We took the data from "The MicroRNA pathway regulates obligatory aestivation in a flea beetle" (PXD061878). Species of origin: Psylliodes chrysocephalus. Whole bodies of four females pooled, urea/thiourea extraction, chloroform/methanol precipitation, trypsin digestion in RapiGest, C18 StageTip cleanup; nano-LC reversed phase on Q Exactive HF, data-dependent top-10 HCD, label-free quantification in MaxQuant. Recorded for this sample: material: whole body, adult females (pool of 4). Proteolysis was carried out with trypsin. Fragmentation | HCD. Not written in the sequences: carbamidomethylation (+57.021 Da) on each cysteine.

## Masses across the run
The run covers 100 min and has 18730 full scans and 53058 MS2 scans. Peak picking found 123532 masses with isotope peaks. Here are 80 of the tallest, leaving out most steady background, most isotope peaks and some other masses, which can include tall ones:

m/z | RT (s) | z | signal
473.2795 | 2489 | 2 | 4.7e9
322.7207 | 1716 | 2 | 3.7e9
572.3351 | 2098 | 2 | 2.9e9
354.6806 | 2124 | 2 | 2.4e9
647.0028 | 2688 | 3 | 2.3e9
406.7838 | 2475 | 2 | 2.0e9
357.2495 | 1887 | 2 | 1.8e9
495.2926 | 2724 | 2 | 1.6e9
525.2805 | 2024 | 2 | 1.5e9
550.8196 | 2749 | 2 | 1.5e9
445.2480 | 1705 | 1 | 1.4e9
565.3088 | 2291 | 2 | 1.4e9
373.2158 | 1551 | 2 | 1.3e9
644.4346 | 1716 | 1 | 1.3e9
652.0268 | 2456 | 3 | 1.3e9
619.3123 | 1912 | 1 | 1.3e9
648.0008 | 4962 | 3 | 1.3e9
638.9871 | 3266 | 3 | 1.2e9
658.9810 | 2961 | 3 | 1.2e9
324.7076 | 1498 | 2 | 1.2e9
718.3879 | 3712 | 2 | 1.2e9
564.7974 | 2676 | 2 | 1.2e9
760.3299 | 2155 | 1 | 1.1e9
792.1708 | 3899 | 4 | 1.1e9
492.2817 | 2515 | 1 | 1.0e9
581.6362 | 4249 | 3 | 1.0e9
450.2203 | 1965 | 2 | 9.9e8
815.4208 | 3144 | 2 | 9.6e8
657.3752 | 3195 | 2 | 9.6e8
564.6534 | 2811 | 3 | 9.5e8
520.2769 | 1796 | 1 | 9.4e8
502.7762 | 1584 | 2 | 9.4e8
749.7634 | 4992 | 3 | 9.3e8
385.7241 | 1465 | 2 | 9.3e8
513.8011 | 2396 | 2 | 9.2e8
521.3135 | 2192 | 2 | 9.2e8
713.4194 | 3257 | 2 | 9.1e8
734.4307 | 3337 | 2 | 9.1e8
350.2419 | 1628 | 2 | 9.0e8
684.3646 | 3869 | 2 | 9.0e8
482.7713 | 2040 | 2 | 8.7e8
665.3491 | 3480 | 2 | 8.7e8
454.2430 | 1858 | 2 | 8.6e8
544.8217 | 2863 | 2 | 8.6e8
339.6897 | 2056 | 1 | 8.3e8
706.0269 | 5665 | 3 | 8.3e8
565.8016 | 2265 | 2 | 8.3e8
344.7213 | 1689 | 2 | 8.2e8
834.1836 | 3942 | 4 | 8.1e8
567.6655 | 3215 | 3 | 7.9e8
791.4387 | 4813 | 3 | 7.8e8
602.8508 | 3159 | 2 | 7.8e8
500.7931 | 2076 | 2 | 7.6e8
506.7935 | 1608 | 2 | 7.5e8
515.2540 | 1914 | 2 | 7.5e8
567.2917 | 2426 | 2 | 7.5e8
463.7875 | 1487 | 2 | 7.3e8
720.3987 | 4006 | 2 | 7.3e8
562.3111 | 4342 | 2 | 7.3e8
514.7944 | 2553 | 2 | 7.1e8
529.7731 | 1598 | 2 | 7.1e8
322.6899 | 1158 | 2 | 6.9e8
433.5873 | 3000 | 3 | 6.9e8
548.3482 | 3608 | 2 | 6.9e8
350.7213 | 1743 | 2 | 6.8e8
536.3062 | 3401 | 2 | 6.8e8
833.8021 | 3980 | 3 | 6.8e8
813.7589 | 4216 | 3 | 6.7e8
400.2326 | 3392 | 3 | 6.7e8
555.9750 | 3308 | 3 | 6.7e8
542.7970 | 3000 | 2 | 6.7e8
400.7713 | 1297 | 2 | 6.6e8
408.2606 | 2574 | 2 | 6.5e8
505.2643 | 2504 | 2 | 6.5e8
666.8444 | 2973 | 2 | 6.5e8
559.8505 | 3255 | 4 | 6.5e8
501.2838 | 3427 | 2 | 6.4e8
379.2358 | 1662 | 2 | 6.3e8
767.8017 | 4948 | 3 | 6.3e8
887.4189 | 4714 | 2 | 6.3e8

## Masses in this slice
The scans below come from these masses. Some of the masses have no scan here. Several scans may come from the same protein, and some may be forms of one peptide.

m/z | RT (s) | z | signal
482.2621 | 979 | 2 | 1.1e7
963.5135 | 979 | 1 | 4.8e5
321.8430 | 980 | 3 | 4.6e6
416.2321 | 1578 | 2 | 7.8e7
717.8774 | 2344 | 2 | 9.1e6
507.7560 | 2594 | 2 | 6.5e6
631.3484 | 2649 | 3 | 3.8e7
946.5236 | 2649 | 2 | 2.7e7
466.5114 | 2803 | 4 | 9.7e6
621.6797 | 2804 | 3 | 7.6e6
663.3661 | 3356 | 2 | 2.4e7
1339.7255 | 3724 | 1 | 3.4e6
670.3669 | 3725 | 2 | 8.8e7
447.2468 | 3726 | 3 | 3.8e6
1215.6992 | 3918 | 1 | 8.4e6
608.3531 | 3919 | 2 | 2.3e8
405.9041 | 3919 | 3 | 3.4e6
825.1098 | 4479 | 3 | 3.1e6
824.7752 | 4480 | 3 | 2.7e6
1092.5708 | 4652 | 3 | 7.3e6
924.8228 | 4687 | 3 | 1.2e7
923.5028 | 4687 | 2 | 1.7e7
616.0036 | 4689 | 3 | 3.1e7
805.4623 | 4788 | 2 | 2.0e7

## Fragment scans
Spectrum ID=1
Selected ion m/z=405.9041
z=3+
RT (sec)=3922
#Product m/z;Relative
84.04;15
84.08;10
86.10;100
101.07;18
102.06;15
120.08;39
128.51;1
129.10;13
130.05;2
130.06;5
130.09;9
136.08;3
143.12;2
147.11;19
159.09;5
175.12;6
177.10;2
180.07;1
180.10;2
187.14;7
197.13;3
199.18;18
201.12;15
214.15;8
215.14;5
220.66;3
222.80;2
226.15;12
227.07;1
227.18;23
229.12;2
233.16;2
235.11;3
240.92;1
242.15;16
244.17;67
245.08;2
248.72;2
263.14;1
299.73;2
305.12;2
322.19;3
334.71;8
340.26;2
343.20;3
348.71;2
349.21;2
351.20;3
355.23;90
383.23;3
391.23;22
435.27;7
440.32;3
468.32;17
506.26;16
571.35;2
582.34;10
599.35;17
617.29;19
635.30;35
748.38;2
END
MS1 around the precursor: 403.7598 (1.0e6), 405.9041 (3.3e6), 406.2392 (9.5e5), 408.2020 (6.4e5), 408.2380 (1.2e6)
Annotated peaks: 86.10 = imm. L/I | 355.23 = b(3) | 244.17 = y(2) | 120.08 = imm. F | 635.30 = y(5) | 227.18 = b(2) | 391.23 = y(3) | 617.29 = y(5)-H2O | 147.11 = y(1) | 199.18 = a(2) | 101.07 = imm. Q | 468.32 = b(4) | 506.26 = y(4) | 242.15 = int(IQ) | 84.04 = imm. E-H2O | 102.06 = imm. E | 129.10 = y(1)-H2O | 226.15 = y(2)-H2O | 84.08 = imm. K-NH3 | 130.09 = y(1)-NH3 | 214.15 = int(IQ-CO) | 440.32 = a(4) | 245.08 = int(ED) | 227.07 = int(ED-H2O)
Suggested sequence: LIQLLEDFPK (99%)

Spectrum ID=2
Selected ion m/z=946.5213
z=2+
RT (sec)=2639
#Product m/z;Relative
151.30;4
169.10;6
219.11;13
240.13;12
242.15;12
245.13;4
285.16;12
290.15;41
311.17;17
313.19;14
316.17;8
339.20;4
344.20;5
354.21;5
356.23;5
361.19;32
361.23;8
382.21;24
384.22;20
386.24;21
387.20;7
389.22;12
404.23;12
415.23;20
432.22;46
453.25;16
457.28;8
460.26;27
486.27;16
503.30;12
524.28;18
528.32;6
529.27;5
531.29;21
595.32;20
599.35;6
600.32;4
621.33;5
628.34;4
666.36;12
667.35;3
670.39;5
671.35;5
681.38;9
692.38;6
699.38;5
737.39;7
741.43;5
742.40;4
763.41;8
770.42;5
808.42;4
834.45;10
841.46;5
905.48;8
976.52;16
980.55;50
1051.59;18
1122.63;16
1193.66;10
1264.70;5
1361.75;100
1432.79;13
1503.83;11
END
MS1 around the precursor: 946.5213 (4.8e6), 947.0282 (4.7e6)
Annotated peaks: 1361.75 = y(17) | 980.55 = y(12) | 290.15 = b(3) | 460.26 = b(5) | 382.21 = int(PAAAA) | 531.29 = b(6) | 386.24 = y(4) | 1051.59 = y(13) | 311.17 = int(AAPA) | 453.25 = int(PAAAAA) | 1122.63 = y(14) | 313.19 = int(AAVA) | 219.11 = b(2) | 1432.79 = y(18) | 389.22 = b(4) | 240.13 = int(AAP) | 503.30 = a(6) | 285.16 = int(AAAA) | 242.15 = int(AAV) | 1503.83 = y(19) | 1193.66 = y(15) | 681.38 = y(17)++ | 457.28 = y(5) | 361.23 = a(4) | 599.35 = y(7) | 528.32 = y(6) | 169.10 = int(AP) | 770.42 = b(9) | 841.46 = b(10) | 670.39 = y(8) | 1264.70 = y(16) | 699.38 = b(8) | 741.43 = y(9) | 628.34 = b(7) | 339.20 = int(VAAP)
Suggested sequence: FAAVAAPAAAAPAAAAAAAPAAK (99%)

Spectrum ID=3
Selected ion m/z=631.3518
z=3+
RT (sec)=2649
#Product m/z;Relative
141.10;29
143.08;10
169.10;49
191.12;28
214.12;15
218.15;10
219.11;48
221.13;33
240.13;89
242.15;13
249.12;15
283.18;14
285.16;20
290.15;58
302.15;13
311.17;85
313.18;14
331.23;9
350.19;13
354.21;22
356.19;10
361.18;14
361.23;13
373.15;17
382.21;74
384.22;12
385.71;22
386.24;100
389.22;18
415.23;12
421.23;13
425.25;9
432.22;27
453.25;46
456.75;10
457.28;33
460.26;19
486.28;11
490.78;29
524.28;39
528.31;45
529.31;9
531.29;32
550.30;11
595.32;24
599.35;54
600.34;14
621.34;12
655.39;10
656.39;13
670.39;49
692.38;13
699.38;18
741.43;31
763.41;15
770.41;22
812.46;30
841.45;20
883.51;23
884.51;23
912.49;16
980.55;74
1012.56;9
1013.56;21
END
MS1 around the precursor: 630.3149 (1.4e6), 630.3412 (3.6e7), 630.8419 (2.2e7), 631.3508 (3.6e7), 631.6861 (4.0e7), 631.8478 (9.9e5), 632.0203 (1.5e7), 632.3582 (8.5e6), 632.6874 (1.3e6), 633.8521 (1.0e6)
The same neutral mass as scan 2, in a different charge state and at about the same time. Recurring here: that scan's b(10), y(4), y(5), y(6), y(7), y(8), y(9) and y(12).
Annotated peaks: 386.24 = y(4) | 240.13 = int(AAP) | 311.17 = int(AAPA) | 382.21 = int(PAAAA) | 980.55 = y(12) | 290.15 = b(3) | 599.35 = y(7) | 670.39 = y(8) | 169.10 = int(AP) | 219.11 = b(2) | 453.25 = int(PAAAAA) | 528.31 = y(6) | 457.28 = y(5) | 531.29 = b(6) | 741.43 = y(9) | 812.46 = y(10) | 141.10 = int(AP-CO) | 490.78 = y(12)++ | 191.12 = a(2) | 770.41 = b(9) | 285.16 = int(AAAA) | 841.45 = b(10) | 460.26 = b(5) | 699.38 = b(8) | 389.22 = b(4) | 912.49 = b(11) | 214.12 = int(AAA) | 313.18 = int(AAVA) | 242.15 = int(AAV) | 143.08 = int(AA) | 218.15 = y(2)
Suggested sequence: FAAVAAPAAAAPAAAAAAAPAAK (99%)

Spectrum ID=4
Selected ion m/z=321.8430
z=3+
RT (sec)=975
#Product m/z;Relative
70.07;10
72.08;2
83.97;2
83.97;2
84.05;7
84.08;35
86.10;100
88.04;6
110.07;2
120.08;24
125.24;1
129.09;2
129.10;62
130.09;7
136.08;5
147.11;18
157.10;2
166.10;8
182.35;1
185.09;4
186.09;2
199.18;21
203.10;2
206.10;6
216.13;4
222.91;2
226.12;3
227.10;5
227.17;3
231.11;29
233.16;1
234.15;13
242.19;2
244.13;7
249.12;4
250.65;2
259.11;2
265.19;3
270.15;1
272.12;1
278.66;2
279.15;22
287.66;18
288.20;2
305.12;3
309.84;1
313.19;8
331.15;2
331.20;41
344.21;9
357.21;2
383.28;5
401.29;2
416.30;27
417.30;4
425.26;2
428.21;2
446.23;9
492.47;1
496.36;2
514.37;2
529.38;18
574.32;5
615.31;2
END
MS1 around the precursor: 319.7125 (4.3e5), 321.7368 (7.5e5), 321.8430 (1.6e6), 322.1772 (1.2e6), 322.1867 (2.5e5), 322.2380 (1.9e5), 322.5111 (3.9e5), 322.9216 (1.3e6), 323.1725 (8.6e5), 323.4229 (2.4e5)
Annotated peaks: 86.10 = imm. L/I | 129.10 = y(1)-H2O | 331.20 = y(3) | 84.08 = imm. K-NH3 | 120.08 = imm. F | 279.15 = y(5)-NH3++ | 287.66 = y(5)++ | 147.11 = y(1) | 234.15 = y(2) | 70.07 = imm. P | 446.23 = y(4) | 344.21 = y(6)++ | 166.10 = y(3)++ | 313.19 = y(3)-H2O | 244.13 = int(KD) | 130.09 = y(1)-NH3 | 84.05 = imm. E-H2O | 88.04 = imm. D | 574.32 = y(5) | 216.13 = y(2)-H2O | 249.12 = a(2) | 185.09 = int(PS) | 242.19 = int(IK) | 250.65 = b(4)-H2O++ | 428.21 = y(4)-H2O | 357.21 = int(IKD) | 278.66 = y(5)-H2O++ | 615.31 = b(5)-H2O | 259.11 = b(2)-H2O | 157.10 = y(3)-H2O++
Suggested sequence: EFIKDPSK (99%)

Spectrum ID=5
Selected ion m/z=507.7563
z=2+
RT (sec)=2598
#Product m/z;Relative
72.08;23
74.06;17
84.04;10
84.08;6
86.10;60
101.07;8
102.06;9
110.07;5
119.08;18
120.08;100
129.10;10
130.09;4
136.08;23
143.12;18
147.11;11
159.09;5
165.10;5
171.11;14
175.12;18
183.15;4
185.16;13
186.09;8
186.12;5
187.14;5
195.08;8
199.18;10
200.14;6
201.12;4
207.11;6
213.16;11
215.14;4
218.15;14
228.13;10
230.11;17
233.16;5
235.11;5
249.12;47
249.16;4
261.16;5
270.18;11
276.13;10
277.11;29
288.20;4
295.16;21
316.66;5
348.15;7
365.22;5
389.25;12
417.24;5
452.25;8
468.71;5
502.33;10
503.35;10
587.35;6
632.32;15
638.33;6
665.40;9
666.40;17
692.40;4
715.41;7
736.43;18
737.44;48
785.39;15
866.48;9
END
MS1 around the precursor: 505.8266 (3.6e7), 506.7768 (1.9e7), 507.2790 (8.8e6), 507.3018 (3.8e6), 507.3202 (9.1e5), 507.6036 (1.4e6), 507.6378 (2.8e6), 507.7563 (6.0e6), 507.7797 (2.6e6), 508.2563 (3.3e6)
Annotated peaks: 120.08 = imm. F | 230.11 = b(2) | 74.06 = a(1) | 785.39 = y(6) | 218.15 = y(2) | 147.11 = y(1) | 84.04 = imm. Q-NH3 | 129.10 = y(1)-H2O | 452.25 = y(4) | 101.07 = imm. Q | 200.14 = y(2)-H2O | 84.08 = imm. K-NH3 | 638.33 = y(5) | 159.09 = imm. W | 365.22 = y(3) | 201.12 = y(2)-NH3 | 130.09 = y(1)-NH3
Suggested sequence: TQFWSFAK (99%)

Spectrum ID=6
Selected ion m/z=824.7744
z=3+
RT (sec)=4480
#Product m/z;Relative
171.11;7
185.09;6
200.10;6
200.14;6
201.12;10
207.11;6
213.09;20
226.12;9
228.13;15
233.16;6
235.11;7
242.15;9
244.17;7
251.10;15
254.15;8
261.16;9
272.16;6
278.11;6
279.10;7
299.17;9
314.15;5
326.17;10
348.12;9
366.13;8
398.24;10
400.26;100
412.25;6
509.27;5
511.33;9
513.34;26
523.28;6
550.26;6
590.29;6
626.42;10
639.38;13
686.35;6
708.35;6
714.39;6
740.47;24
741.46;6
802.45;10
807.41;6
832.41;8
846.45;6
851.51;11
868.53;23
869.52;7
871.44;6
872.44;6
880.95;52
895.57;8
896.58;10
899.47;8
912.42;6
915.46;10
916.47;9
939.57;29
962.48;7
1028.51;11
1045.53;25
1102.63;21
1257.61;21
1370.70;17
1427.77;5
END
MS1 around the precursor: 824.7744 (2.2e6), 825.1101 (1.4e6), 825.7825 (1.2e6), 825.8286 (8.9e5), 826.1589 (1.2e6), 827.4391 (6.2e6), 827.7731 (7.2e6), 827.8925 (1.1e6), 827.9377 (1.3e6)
Annotated peaks: 400.26 = y(4) | 939.57 = y(9) | 513.34 = y(5) | 1045.53 = b(9) | 740.47 = y(7) | 868.53 = y(8) | 1102.63 = y(10) | 1257.61 = b(11) | 213.09 = int(PD) | 1370.70 = b(12) | 228.13 = int(NI) | 639.38 = b(6) | 851.51 = y(8)-NH3 | 1028.51 = b(9)-NH3 | 626.42 = y(6) | 326.17 = int(PDI) | 398.24 = b(4) | 802.45 = b(7) | 299.17 = int(GLQ) | 511.33 = b(5) | 916.47 = b(8) | 242.15 = int(LQ) | 254.15 = int(PGV) | 899.47 = b(8)-NH3 | 235.11 = int(YA) | 171.11 = int(GL) | 412.25 = int(GLQL) | 207.11 = int(YA-CO) | 714.39 = y(13)++ | 200.10 = int(AQ) | 185.09 = int(PD-CO) | 278.11 = int(YN) | 200.14 = int(NI-CO) | 1427.77 = y(13) | 314.15 = int(AQN)
Suggested sequence: VGLQLQYNEPDIYAQNILPGVK (99%)

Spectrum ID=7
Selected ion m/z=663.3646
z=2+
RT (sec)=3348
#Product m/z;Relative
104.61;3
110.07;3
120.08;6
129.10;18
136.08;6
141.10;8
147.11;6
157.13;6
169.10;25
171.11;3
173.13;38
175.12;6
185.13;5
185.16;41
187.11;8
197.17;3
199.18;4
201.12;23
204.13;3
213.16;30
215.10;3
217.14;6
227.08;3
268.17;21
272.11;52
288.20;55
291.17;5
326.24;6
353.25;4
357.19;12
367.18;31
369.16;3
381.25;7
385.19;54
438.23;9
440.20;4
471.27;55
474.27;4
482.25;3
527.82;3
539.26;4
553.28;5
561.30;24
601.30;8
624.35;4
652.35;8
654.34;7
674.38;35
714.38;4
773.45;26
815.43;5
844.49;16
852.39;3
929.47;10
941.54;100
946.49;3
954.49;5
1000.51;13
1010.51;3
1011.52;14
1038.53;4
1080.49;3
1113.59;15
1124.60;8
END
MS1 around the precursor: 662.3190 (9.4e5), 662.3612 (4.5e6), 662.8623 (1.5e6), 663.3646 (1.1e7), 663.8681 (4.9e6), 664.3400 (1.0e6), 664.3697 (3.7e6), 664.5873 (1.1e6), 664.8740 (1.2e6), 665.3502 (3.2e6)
Annotated peaks: none made
Suggested sequence: no confident match

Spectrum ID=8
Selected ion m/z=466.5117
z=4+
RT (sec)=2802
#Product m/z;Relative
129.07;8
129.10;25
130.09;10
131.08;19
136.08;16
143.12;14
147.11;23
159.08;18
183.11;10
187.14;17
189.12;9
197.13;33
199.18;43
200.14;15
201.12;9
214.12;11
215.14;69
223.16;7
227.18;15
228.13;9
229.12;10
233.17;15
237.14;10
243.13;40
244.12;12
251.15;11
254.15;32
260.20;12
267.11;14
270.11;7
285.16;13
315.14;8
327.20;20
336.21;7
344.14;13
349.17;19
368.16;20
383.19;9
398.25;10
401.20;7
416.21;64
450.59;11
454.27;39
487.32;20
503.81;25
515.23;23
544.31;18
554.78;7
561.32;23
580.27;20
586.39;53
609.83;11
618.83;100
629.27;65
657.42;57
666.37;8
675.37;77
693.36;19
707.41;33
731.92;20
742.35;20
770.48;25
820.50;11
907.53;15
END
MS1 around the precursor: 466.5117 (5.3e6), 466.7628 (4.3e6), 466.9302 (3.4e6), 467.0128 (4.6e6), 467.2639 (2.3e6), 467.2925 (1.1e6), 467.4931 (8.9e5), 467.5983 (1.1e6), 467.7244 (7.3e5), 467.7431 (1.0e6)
Annotated peaks: 618.83 = y(11)++ | 675.37 = y(12)++ | 416.21 = y(4) | 454.27 = y(8)++ | 254.15 = b(3)-H2O | 503.81 = y(9)++ | 770.48 = y(7) | 129.10 = y(1)-H2O | 147.11 = y(1) | 561.32 = y(10)++ | 731.92 = y(13)++ | 131.08 = a(2) | 159.08 = b(2) | 544.31 = y(5) | 907.53 = y(8) | 344.14 = int(IN[Deamidated]D) | 450.59 = y(12)+++ | 609.83 = y(11)-H2O++ | 130.09 = y(1)-NH3 | 383.19 = b(4)-H2O | 666.37 = y(12)-H2O++ | 270.11 = int(PGD) | 336.21 = y(9)+++ | 401.20 = b(4)
Suggested sequence: GTIEIIN[Deamidated]DVHILKPGDK (99%)

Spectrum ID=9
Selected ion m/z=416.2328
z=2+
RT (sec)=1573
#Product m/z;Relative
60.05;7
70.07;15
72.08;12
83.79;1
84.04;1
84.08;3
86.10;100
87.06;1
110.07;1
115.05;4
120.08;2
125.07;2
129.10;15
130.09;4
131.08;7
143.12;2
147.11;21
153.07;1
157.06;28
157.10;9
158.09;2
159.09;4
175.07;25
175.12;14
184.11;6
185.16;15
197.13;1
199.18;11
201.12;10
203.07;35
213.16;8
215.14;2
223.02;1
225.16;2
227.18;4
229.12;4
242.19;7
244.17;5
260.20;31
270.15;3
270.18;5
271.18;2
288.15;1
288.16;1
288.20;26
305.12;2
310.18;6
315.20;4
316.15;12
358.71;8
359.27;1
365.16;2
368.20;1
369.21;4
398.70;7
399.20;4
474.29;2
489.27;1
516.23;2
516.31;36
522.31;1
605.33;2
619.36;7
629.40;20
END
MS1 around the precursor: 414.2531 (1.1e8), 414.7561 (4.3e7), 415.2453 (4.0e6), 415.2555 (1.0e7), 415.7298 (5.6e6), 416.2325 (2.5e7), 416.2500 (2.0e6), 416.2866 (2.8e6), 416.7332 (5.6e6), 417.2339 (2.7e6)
Annotated peaks: 86.10 = imm. L/I | 516.31 = y(4) | 203.07 = b(2) | 288.20 = y(2) | 175.07 = a(2) | 629.40 = y(5) | 185.16 = int(LV-CO) | 175.12 = y(1) | 72.08 = imm. V | 316.15 = b(3) | 201.12 = int(DL-CO) | 213.16 = int(LV) | 60.05 = a(1) | 229.12 = int(DL) | 315.20 = y(5)++ | 271.18 = y(2)-NH3 | 158.09 = y(1)-NH3 | 288.15 = a(3) | 84.04 = imm. E-H2O
Suggested sequence: SDLVEIR (80%)

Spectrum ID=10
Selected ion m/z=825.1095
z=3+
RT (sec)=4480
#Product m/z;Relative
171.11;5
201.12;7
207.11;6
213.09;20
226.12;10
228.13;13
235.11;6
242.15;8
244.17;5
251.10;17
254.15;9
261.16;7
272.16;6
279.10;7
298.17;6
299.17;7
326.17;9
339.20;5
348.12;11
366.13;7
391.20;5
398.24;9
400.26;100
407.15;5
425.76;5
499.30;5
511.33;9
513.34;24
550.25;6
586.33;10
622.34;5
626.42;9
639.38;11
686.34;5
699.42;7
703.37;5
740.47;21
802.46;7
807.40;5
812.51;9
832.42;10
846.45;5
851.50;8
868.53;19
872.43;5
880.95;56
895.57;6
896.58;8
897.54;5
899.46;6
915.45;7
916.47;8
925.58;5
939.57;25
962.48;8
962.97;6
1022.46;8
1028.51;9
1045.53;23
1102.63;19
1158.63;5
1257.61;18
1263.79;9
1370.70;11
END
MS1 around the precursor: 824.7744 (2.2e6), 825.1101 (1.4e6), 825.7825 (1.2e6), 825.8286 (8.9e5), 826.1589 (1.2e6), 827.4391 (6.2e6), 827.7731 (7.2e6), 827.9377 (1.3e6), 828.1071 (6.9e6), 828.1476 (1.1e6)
Annotated peaks: 400.26 = y(4) | 939.57 = y(9) | 513.34 = y(5) | 1045.53 = b(9) | 740.47 = y(7) | 213.09 = int(PD) | 1102.63 = y(10) | 868.53 = y(8) | 1257.61 = b(11) | 228.13 = int(NI) | 639.38 = b(6) | 1370.70 = b(12) | 326.17 = int(PDI) | 1028.51 = b(9)-NH3 | 398.24 = b(4) | 254.15 = int(PGV) | 511.33 = b(5) | 626.42 = y(6) | 851.50 = y(8)-NH3 | 242.15 = int(LQ) | 299.17 = int(GLQ) | 207.11 = int(YA-CO) | 235.11 = int(YA) | 899.46 = b(8)-NH3 | 171.11 = int(GL) | 407.15 = int(YNE)
Suggested sequence: VGLQLQYNEPDIYAQNILPGVK picked at isotope +1 (99%)

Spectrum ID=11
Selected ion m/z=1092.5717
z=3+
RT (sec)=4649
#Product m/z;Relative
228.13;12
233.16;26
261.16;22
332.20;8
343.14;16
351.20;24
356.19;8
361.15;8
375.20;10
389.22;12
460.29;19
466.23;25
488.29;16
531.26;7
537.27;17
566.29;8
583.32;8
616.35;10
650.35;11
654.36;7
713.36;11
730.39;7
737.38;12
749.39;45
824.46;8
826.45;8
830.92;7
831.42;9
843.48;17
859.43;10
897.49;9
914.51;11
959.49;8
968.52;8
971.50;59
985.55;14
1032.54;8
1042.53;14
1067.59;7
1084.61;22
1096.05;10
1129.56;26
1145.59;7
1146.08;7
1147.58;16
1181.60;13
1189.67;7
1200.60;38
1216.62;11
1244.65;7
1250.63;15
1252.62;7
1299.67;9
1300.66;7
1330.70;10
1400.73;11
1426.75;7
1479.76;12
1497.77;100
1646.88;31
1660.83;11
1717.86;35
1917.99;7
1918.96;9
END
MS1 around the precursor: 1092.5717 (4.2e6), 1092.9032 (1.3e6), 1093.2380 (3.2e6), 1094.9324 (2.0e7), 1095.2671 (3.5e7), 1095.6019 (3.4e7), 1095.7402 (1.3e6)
Annotated peaks: 1497.77 = y(15) | 971.50 = y(9) | 749.39 = y(15)++ | 1200.60 = y(12) | 1717.86 = y(17) | 233.16 = a(2) | 1129.56 = y(11) | 466.23 = y(4) | 351.20 = y(3) | 261.16 = b(2) | 1084.61 = b(11) | 460.29 = a(5) | 843.48 = b(8) | 537.27 = y(5) | 343.14 = int(CLS-H2O) | 488.29 = b(5) | 985.55 = b(10) | 1042.53 = y(10) | 389.22 = b(4) | 1479.76 = y(15)-H2O | 737.38 = y(7) | 228.13 = int(VQ) | 914.51 = b(9) | 713.36 = b(7)-NH3 | 1400.73 = y(14) | 650.35 = y(6) | 1216.62 = y(24)++ | 1660.83 = y(16) | 1096.05 = y(21)++ | 616.35 = b(6) | 859.43 = y(17)++ | 831.42 = y(16)++ isotope | 1299.67 = y(13) | 897.49 = b(9)-NH3 | 356.19 = int(QNL) | 332.20 = b(3) | 968.52 = b(10)-NH3 | 361.15 = int(CLS) | 959.49 = y(19)++ | 826.45 = b(8)-NH3 | 1145.59 = y(22)++ | 730.39 = b(7) | 1067.59 = b(11)-NH3 | 1426.75 = b(14)-H2O | 1244.65 = b(12) | 830.92 = y(16)++
Suggested sequence: FLAGVQNLAAVCLSIGYPTVASAPHSIAN[Deamidated]GFK picked at isotope +1 (90%)

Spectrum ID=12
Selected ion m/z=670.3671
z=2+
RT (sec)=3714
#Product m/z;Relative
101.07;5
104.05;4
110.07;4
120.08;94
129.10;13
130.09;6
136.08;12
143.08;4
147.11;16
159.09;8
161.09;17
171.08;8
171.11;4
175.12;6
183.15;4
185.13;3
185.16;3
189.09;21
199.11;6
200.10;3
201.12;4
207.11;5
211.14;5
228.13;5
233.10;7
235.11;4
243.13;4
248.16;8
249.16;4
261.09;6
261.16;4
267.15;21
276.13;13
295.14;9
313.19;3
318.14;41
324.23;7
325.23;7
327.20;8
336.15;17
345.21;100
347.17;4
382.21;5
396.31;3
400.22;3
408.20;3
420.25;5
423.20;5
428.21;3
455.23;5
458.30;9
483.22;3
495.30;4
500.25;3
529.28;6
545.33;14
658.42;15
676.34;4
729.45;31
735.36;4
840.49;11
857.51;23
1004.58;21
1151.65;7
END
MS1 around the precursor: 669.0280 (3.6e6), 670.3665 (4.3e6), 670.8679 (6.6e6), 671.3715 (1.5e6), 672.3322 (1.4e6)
Annotated peaks: 345.21 = y(3) | 120.08 = imm. F | 318.14 = b(3)-H2O | 729.45 = y(7) | 857.51 = y(8) | 1004.58 = y(9) | 267.15 = int(FF-CO) | 189.09 = b(2) | 336.15 = b(3) | 161.09 = a(2) | 147.11 = y(1) | 658.42 = y(6) | 545.33 = y(5) | 276.13 = int(FQ) | 129.10 = y(1)-H2O | 840.49 = y(8)-NH3 | 458.30 = y(4) | 295.14 = int(FF) | 248.16 = y(2) | 171.08 = b(2)-H2O | 327.20 = y(3)-H2O | 1151.65 = y(10) | 199.11 = int(PT) | 130.09 = y(1)-NH3 | 455.23 = a(4) | 423.20 = int(FFQ) | 207.11 = int(SF-CO) | 101.07 = imm. Q | 211.14 = int(IP) | 420.25 = y(8)-H2O++ | 235.11 = int(SF) | 201.12 = int(LS) | 183.15 = int(IP-CO) | 171.11 = int(PT-CO) | 347.17 = int(FQA) | 313.19 = int(QAL) | 185.13 = int(AL) | 200.10 = int(QA) | 483.22 = b(4) | 400.22 = int(QALS)
Suggested sequence: TSFFQALSIPTK (99%)

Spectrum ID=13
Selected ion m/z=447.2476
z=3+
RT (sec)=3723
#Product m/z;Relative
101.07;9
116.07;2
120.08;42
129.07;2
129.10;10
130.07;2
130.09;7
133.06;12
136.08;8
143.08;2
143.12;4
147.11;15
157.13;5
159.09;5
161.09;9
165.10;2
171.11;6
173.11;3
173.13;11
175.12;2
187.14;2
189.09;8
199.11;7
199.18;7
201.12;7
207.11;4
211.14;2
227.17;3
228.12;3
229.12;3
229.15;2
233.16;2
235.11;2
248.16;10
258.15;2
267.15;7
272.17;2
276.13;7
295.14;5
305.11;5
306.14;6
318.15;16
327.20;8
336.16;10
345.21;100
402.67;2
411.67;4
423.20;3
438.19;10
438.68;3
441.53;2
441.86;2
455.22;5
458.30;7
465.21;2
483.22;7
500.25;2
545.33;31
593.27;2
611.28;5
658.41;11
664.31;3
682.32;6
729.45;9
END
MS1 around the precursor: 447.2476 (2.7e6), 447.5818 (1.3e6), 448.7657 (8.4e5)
Same neutral mass as scan 12, at another charge and at about the same time. The peaks in common include that scan's b(4), y(1), y(2), y(3), y(4), y(5), y(6) and y(7).
Annotated peaks: 345.21 = y(3) | 120.08 = imm. F | 545.33 = y(5) | 318.15 = b(3)-H2O | 147.11 = y(1) | 658.41 = y(6) | 173.13 = int(LS-CO) | 336.16 = b(3) | 129.10 = y(1)-H2O | 248.16 = y(2) | 101.07 = imm. Q | 161.09 = a(2) | 729.45 = y(7) | 189.09 = b(2) | 327.20 = y(3)-H2O | 483.22 = b(4) | 130.09 = y(1)-NH3 | 276.13 = int(FQ) | 199.11 = int(PT) | 201.12 = int(LS) | 267.15 = int(FF-CO) | 458.30 = y(4) | 682.32 = b(6) | 171.11 = int(PT-CO) | 611.28 = b(5) | 295.14 = int(FF) | 207.11 = int(SF-CO) | 173.11 = y(3)++ | 664.31 = b(6)-H2O | 423.20 = int(FFQ) | 465.21 = b(4)-H2O | 211.14 = int(IP) | 116.07 = y(2)-NH3++ | 235.11 = int(SF) | 593.27 = b(5)-H2O
Suggested sequence: TSFFQALSIPTK (99%)

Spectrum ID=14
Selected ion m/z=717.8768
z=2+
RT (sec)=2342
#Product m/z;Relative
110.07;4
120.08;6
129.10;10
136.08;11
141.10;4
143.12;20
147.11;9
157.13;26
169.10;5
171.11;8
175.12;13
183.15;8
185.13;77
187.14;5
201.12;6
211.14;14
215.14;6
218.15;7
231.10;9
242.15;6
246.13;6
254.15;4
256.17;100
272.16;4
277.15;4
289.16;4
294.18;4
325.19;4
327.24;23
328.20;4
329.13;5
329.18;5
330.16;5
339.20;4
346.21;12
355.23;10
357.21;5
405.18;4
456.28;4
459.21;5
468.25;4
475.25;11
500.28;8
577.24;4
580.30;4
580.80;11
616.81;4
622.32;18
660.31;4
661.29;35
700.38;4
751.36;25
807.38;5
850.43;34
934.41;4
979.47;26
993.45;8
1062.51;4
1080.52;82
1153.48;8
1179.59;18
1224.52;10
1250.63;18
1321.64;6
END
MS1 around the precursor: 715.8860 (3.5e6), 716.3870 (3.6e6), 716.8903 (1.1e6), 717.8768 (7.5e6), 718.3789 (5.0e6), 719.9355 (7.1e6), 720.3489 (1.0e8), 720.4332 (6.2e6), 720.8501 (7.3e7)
Annotated peaks: 256.17 = b(3) | 1080.52 = y(9) | 185.13 = b(2) | 850.43 = y(7) | 157.13 = a(2) | 979.47 = y(8) | 751.36 = y(6) | 327.24 = a(4) | 143.12 = int(AV-CO) | 622.32 = y(5) | 1250.63 = y(11) | 1179.59 = y(10) | 346.21 = y(3) | 475.25 = y(4) | 129.10 = y(1)-H2O | 355.23 = b(4) | 231.10 = int(TE) | 147.11 = y(1) | 171.11 = int(AV) | 218.15 = y(2) | 201.12 = y(2)-NH3 | 120.08 = imm. F | 242.15 = int(AAV) | 329.18 = y(3)-NH3 | 459.21 = int(TEVE) | 330.16 = int(VTE) | 272.16 = int(AVT) | 328.20 = y(3)-H2O | 616.81 = y(11)-H2O++ | 254.15 = int(AVT-H2O) | 456.28 = b(5) | 1062.51 = y(9)-H2O | 405.18 = int(FEQ)
Suggested sequence: LAAVTEVEFEQAK (99%)

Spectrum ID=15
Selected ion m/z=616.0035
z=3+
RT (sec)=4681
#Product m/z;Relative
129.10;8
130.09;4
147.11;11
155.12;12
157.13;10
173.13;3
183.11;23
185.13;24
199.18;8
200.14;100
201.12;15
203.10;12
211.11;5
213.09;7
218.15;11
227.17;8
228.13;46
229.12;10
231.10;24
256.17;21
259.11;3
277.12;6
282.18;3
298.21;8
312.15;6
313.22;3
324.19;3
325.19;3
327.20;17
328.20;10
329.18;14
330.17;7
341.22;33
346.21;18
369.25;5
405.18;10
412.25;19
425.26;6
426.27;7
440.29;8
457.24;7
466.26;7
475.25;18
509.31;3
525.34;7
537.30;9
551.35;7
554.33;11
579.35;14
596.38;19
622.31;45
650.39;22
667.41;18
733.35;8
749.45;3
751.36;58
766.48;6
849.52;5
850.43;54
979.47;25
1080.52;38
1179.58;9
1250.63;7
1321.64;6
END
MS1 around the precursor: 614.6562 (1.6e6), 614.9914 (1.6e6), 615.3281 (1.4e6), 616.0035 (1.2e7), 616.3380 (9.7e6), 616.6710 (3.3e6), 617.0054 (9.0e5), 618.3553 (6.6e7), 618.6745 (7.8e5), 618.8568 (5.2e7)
Relative to scan 14, the neutral mass is about 411.25 Da heavier. Shared peaks include scan 14's y(4), y(5), y(6), y(7), y(8), y(9), y(10) and y(11). Moved by the same mass: scan 14's b(2) to 596.38 (b(6) here), b(3) to 667.41 (b(7) here), b(4) to 766.48 (b(8) here).
Annotated peaks: 200.14 = a(2) | 751.36 = y(6) | 850.43 = y(7) | 228.13 = b(2) | 622.31 = y(5) | 1080.52 = y(9) | 341.22 = b(3) | 979.47 = y(8) | 231.10 = int(TE) | 185.13 = int(LA) | 650.39 = b(7)-NH3 | 256.17 = int(ALA) | 412.25 = b(4) | 596.38 = b(6) | 475.25 = y(4) | 346.21 = y(3) | 667.41 = b(7) | 327.20 = int(ALAA) | 201.12 = y(2)-NH3 | 329.18 = y(3)-NH3 | 579.35 = b(6)-NH3 | 203.10 = int(TE-CO) | 218.15 = y(2) | 147.11 = y(1) | 157.13 = int(LA-CO) | 229.12 = int(EV) | 328.20 = y(3)-H2O | 405.18 = int(FEQ) | 1179.58 = y(10) | 199.18 = int(LL-CO) | 129.10 = y(1)-H2O | 227.17 = int(LL) | 733.35 = y(6)-H2O | 298.21 = int(LLA) | 457.24 = y(4)-H2O | 525.34 = b(5) | 1250.63 = y(11) | 213.09 = int(TE-H2O) | 330.17 = int(VTE) | 766.48 = b(8) | 277.12 = int(EF) | 312.15 = int(VTE-H2O) | 1321.64 = y(12) | 369.25 = int(LALA) | 211.11 = b(2)-NH3 | 849.52 = b(9)-H2O | 130.09 = y(1)-NH3 | 324.19 = b(3)-NH3 | 749.45 = b(8)-NH3 | 313.22 = a(3) | 259.11 = int(EF-H2O)
Suggested sequence: NLLALAAVTEVEFEQAK (99%)

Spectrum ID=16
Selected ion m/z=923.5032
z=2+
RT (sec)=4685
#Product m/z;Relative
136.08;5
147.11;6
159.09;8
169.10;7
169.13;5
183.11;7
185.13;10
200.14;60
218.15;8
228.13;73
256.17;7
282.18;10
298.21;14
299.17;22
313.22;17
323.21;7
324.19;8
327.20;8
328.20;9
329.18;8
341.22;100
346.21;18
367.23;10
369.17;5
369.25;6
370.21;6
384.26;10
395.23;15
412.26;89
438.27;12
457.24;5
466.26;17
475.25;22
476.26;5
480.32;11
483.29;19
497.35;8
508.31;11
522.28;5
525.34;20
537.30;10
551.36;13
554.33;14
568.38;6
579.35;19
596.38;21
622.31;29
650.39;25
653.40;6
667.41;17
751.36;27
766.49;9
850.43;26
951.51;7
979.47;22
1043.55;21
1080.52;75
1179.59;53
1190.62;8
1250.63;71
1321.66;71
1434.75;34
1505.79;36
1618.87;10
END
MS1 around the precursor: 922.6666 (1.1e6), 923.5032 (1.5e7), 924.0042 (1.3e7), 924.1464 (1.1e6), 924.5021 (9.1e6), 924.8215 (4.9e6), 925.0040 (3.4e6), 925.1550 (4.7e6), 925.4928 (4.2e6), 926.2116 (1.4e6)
Same neutral mass as scan 15, in a different charge state and at about the same time. The peaks in common include that scan's y(4), y(6), y(7), y(8), y(9), y(10), y(11) and y(12).
Annotated peaks: 341.22 = b(3) | 412.26 = b(4) | 1080.52 = y(9) | 228.13 = b(2) | 1250.63 = y(11) | 1321.66 = y(12) | 200.14 = a(2) | 1179.59 = y(10) | 1505.79 = y(14) | 1434.75 = y(13) | 751.36 = y(6) | 850.43 = y(7) | 650.39 = b(7)-NH3 | 979.47 = y(8) | 475.25 = y(4) | 596.38 = b(6) | 525.34 = b(5) | 579.35 = b(6)-NH3 | 346.21 = y(3) | 313.22 = a(3) | 667.41 = b(7) | 395.23 = b(4)-NH3 | 298.21 = int(LLA) | 508.31 = b(5)-NH3 | 1618.87 = y(15) | 185.13 = int(LA) | 384.26 = a(4) | 328.20 = y(3)-H2O | 766.49 = b(8) | 327.20 = int(ALAA) | 329.18 = y(3)-NH3 | 218.15 = y(2) | 324.19 = b(3)-NH3 | 497.35 = a(5) | 256.17 = int(ALA) | 323.21 = b(3)-H2O | 568.38 = a(6) | 369.25 = int(LALA) | 147.11 = y(1) | 457.24 = y(4)-H2O
Suggested sequence: NLLALAAVTEVEFEQAK (99%)

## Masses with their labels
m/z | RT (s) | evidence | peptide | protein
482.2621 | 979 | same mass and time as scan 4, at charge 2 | EFIKDPSK | 60S acidic ribosomal protein P0 (A0A9P0CLX2)
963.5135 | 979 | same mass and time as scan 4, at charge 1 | EFIKDPSK | 60S acidic ribosomal protein P0 (A0A9P0CLX2)
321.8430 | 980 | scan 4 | EFIKDPSK | 60S acidic ribosomal protein P0 (A0A9P0CLX2)
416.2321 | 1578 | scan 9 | SDLVEIR (uncertain) | 60S acidic ribosomal protein P0 (A0A9P0CLX2), if the peptide is right
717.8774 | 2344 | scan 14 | LAAVTEVEFEQAK | 60S acidic ribosomal protein P0 (A0A9P0CLX2)
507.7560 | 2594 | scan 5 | TQFWSFAK | Plancitoxin-1 (A0A9P0D460)
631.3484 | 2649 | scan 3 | FAAVAAPAAAAPAAAAAAAPAAK | 60S acidic ribosomal protein P0 (A0A9P0CLX2)
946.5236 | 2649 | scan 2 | FAAVAAPAAAAPAAAAAAAPAAK | 60S acidic ribosomal protein P0 (A0A9P0CLX2)
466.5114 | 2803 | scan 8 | GTIEIIN[Deamidated]DVHILKPGDK | 60S acidic ribosomal protein P0 (A0A9P0CLX2)
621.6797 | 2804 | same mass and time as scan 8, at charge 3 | GTIEIIN[Deamidated]DVHILKPGDK | 60S acidic ribosomal protein P0 (A0A9P0CLX2)
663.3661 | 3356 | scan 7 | unassigned | -
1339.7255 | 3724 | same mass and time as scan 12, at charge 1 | TSFFQALSIPTK | 60S acidic ribosomal protein P0 (A0A9P0CLX2)
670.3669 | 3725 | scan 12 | TSFFQALSIPTK | 60S acidic ribosomal protein P0 (A0A9P0CLX2)
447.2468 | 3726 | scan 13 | TSFFQALSIPTK | 60S acidic ribosomal protein P0 (A0A9P0CLX2)
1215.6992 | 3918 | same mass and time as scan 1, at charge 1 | LIQLLEDFPK | 60S acidic ribosomal protein P0 (A0A9P0CLX2)
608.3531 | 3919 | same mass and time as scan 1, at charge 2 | LIQLLEDFPK | 60S acidic ribosomal protein P0 (A0A9P0CLX2)
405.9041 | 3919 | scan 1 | LIQLLEDFPK | 60S acidic ribosomal protein P0 (A0A9P0CLX2)
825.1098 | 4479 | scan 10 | VGLQLQYNEPDIYAQNILPGVK picked at isotope +1 | Plancitoxin-1 (A0A9P0D460)
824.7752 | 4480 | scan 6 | VGLQLQYNEPDIYAQNILPGVK | Plancitoxin-1 (A0A9P0D460)
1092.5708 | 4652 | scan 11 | FLAGVQNLAAVCLSIGYPTVASAPHSIAN[Deamidated]GFK picked at isotope +1 | 60S acidic ribosomal protein P0 (A0A9P0CLX2)
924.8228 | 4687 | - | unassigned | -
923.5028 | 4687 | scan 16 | NLLALAAVTEVEFEQAK | 60S acidic ribosomal protein P0 (A0A9P0CLX2)
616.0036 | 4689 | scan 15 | NLLALAAVTEVEFEQAK | 60S acidic ribosomal protein P0 (A0A9P0CLX2)
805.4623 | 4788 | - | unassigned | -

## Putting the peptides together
- Scans 1, 2, 3, 4, 8, 11, 12, 13, 14, 15 and 16: 8 peptides of 60S acidic ribosomal protein P0 (PSYICH_LOCUS5513, A0A9P0CLX2). These scans cover residues 17-26, 135-146, 150-166, 215-263 and 267-297 of its 317 residues. Scan 9 may belong here too.
- Scans 5, 6 and 10: 2 peptides of Plancitoxin-1 (PSYICH_LOCUS13748, A0A9P0D460). These scans cover residues 167-188 and 220-227 of its 346 residues.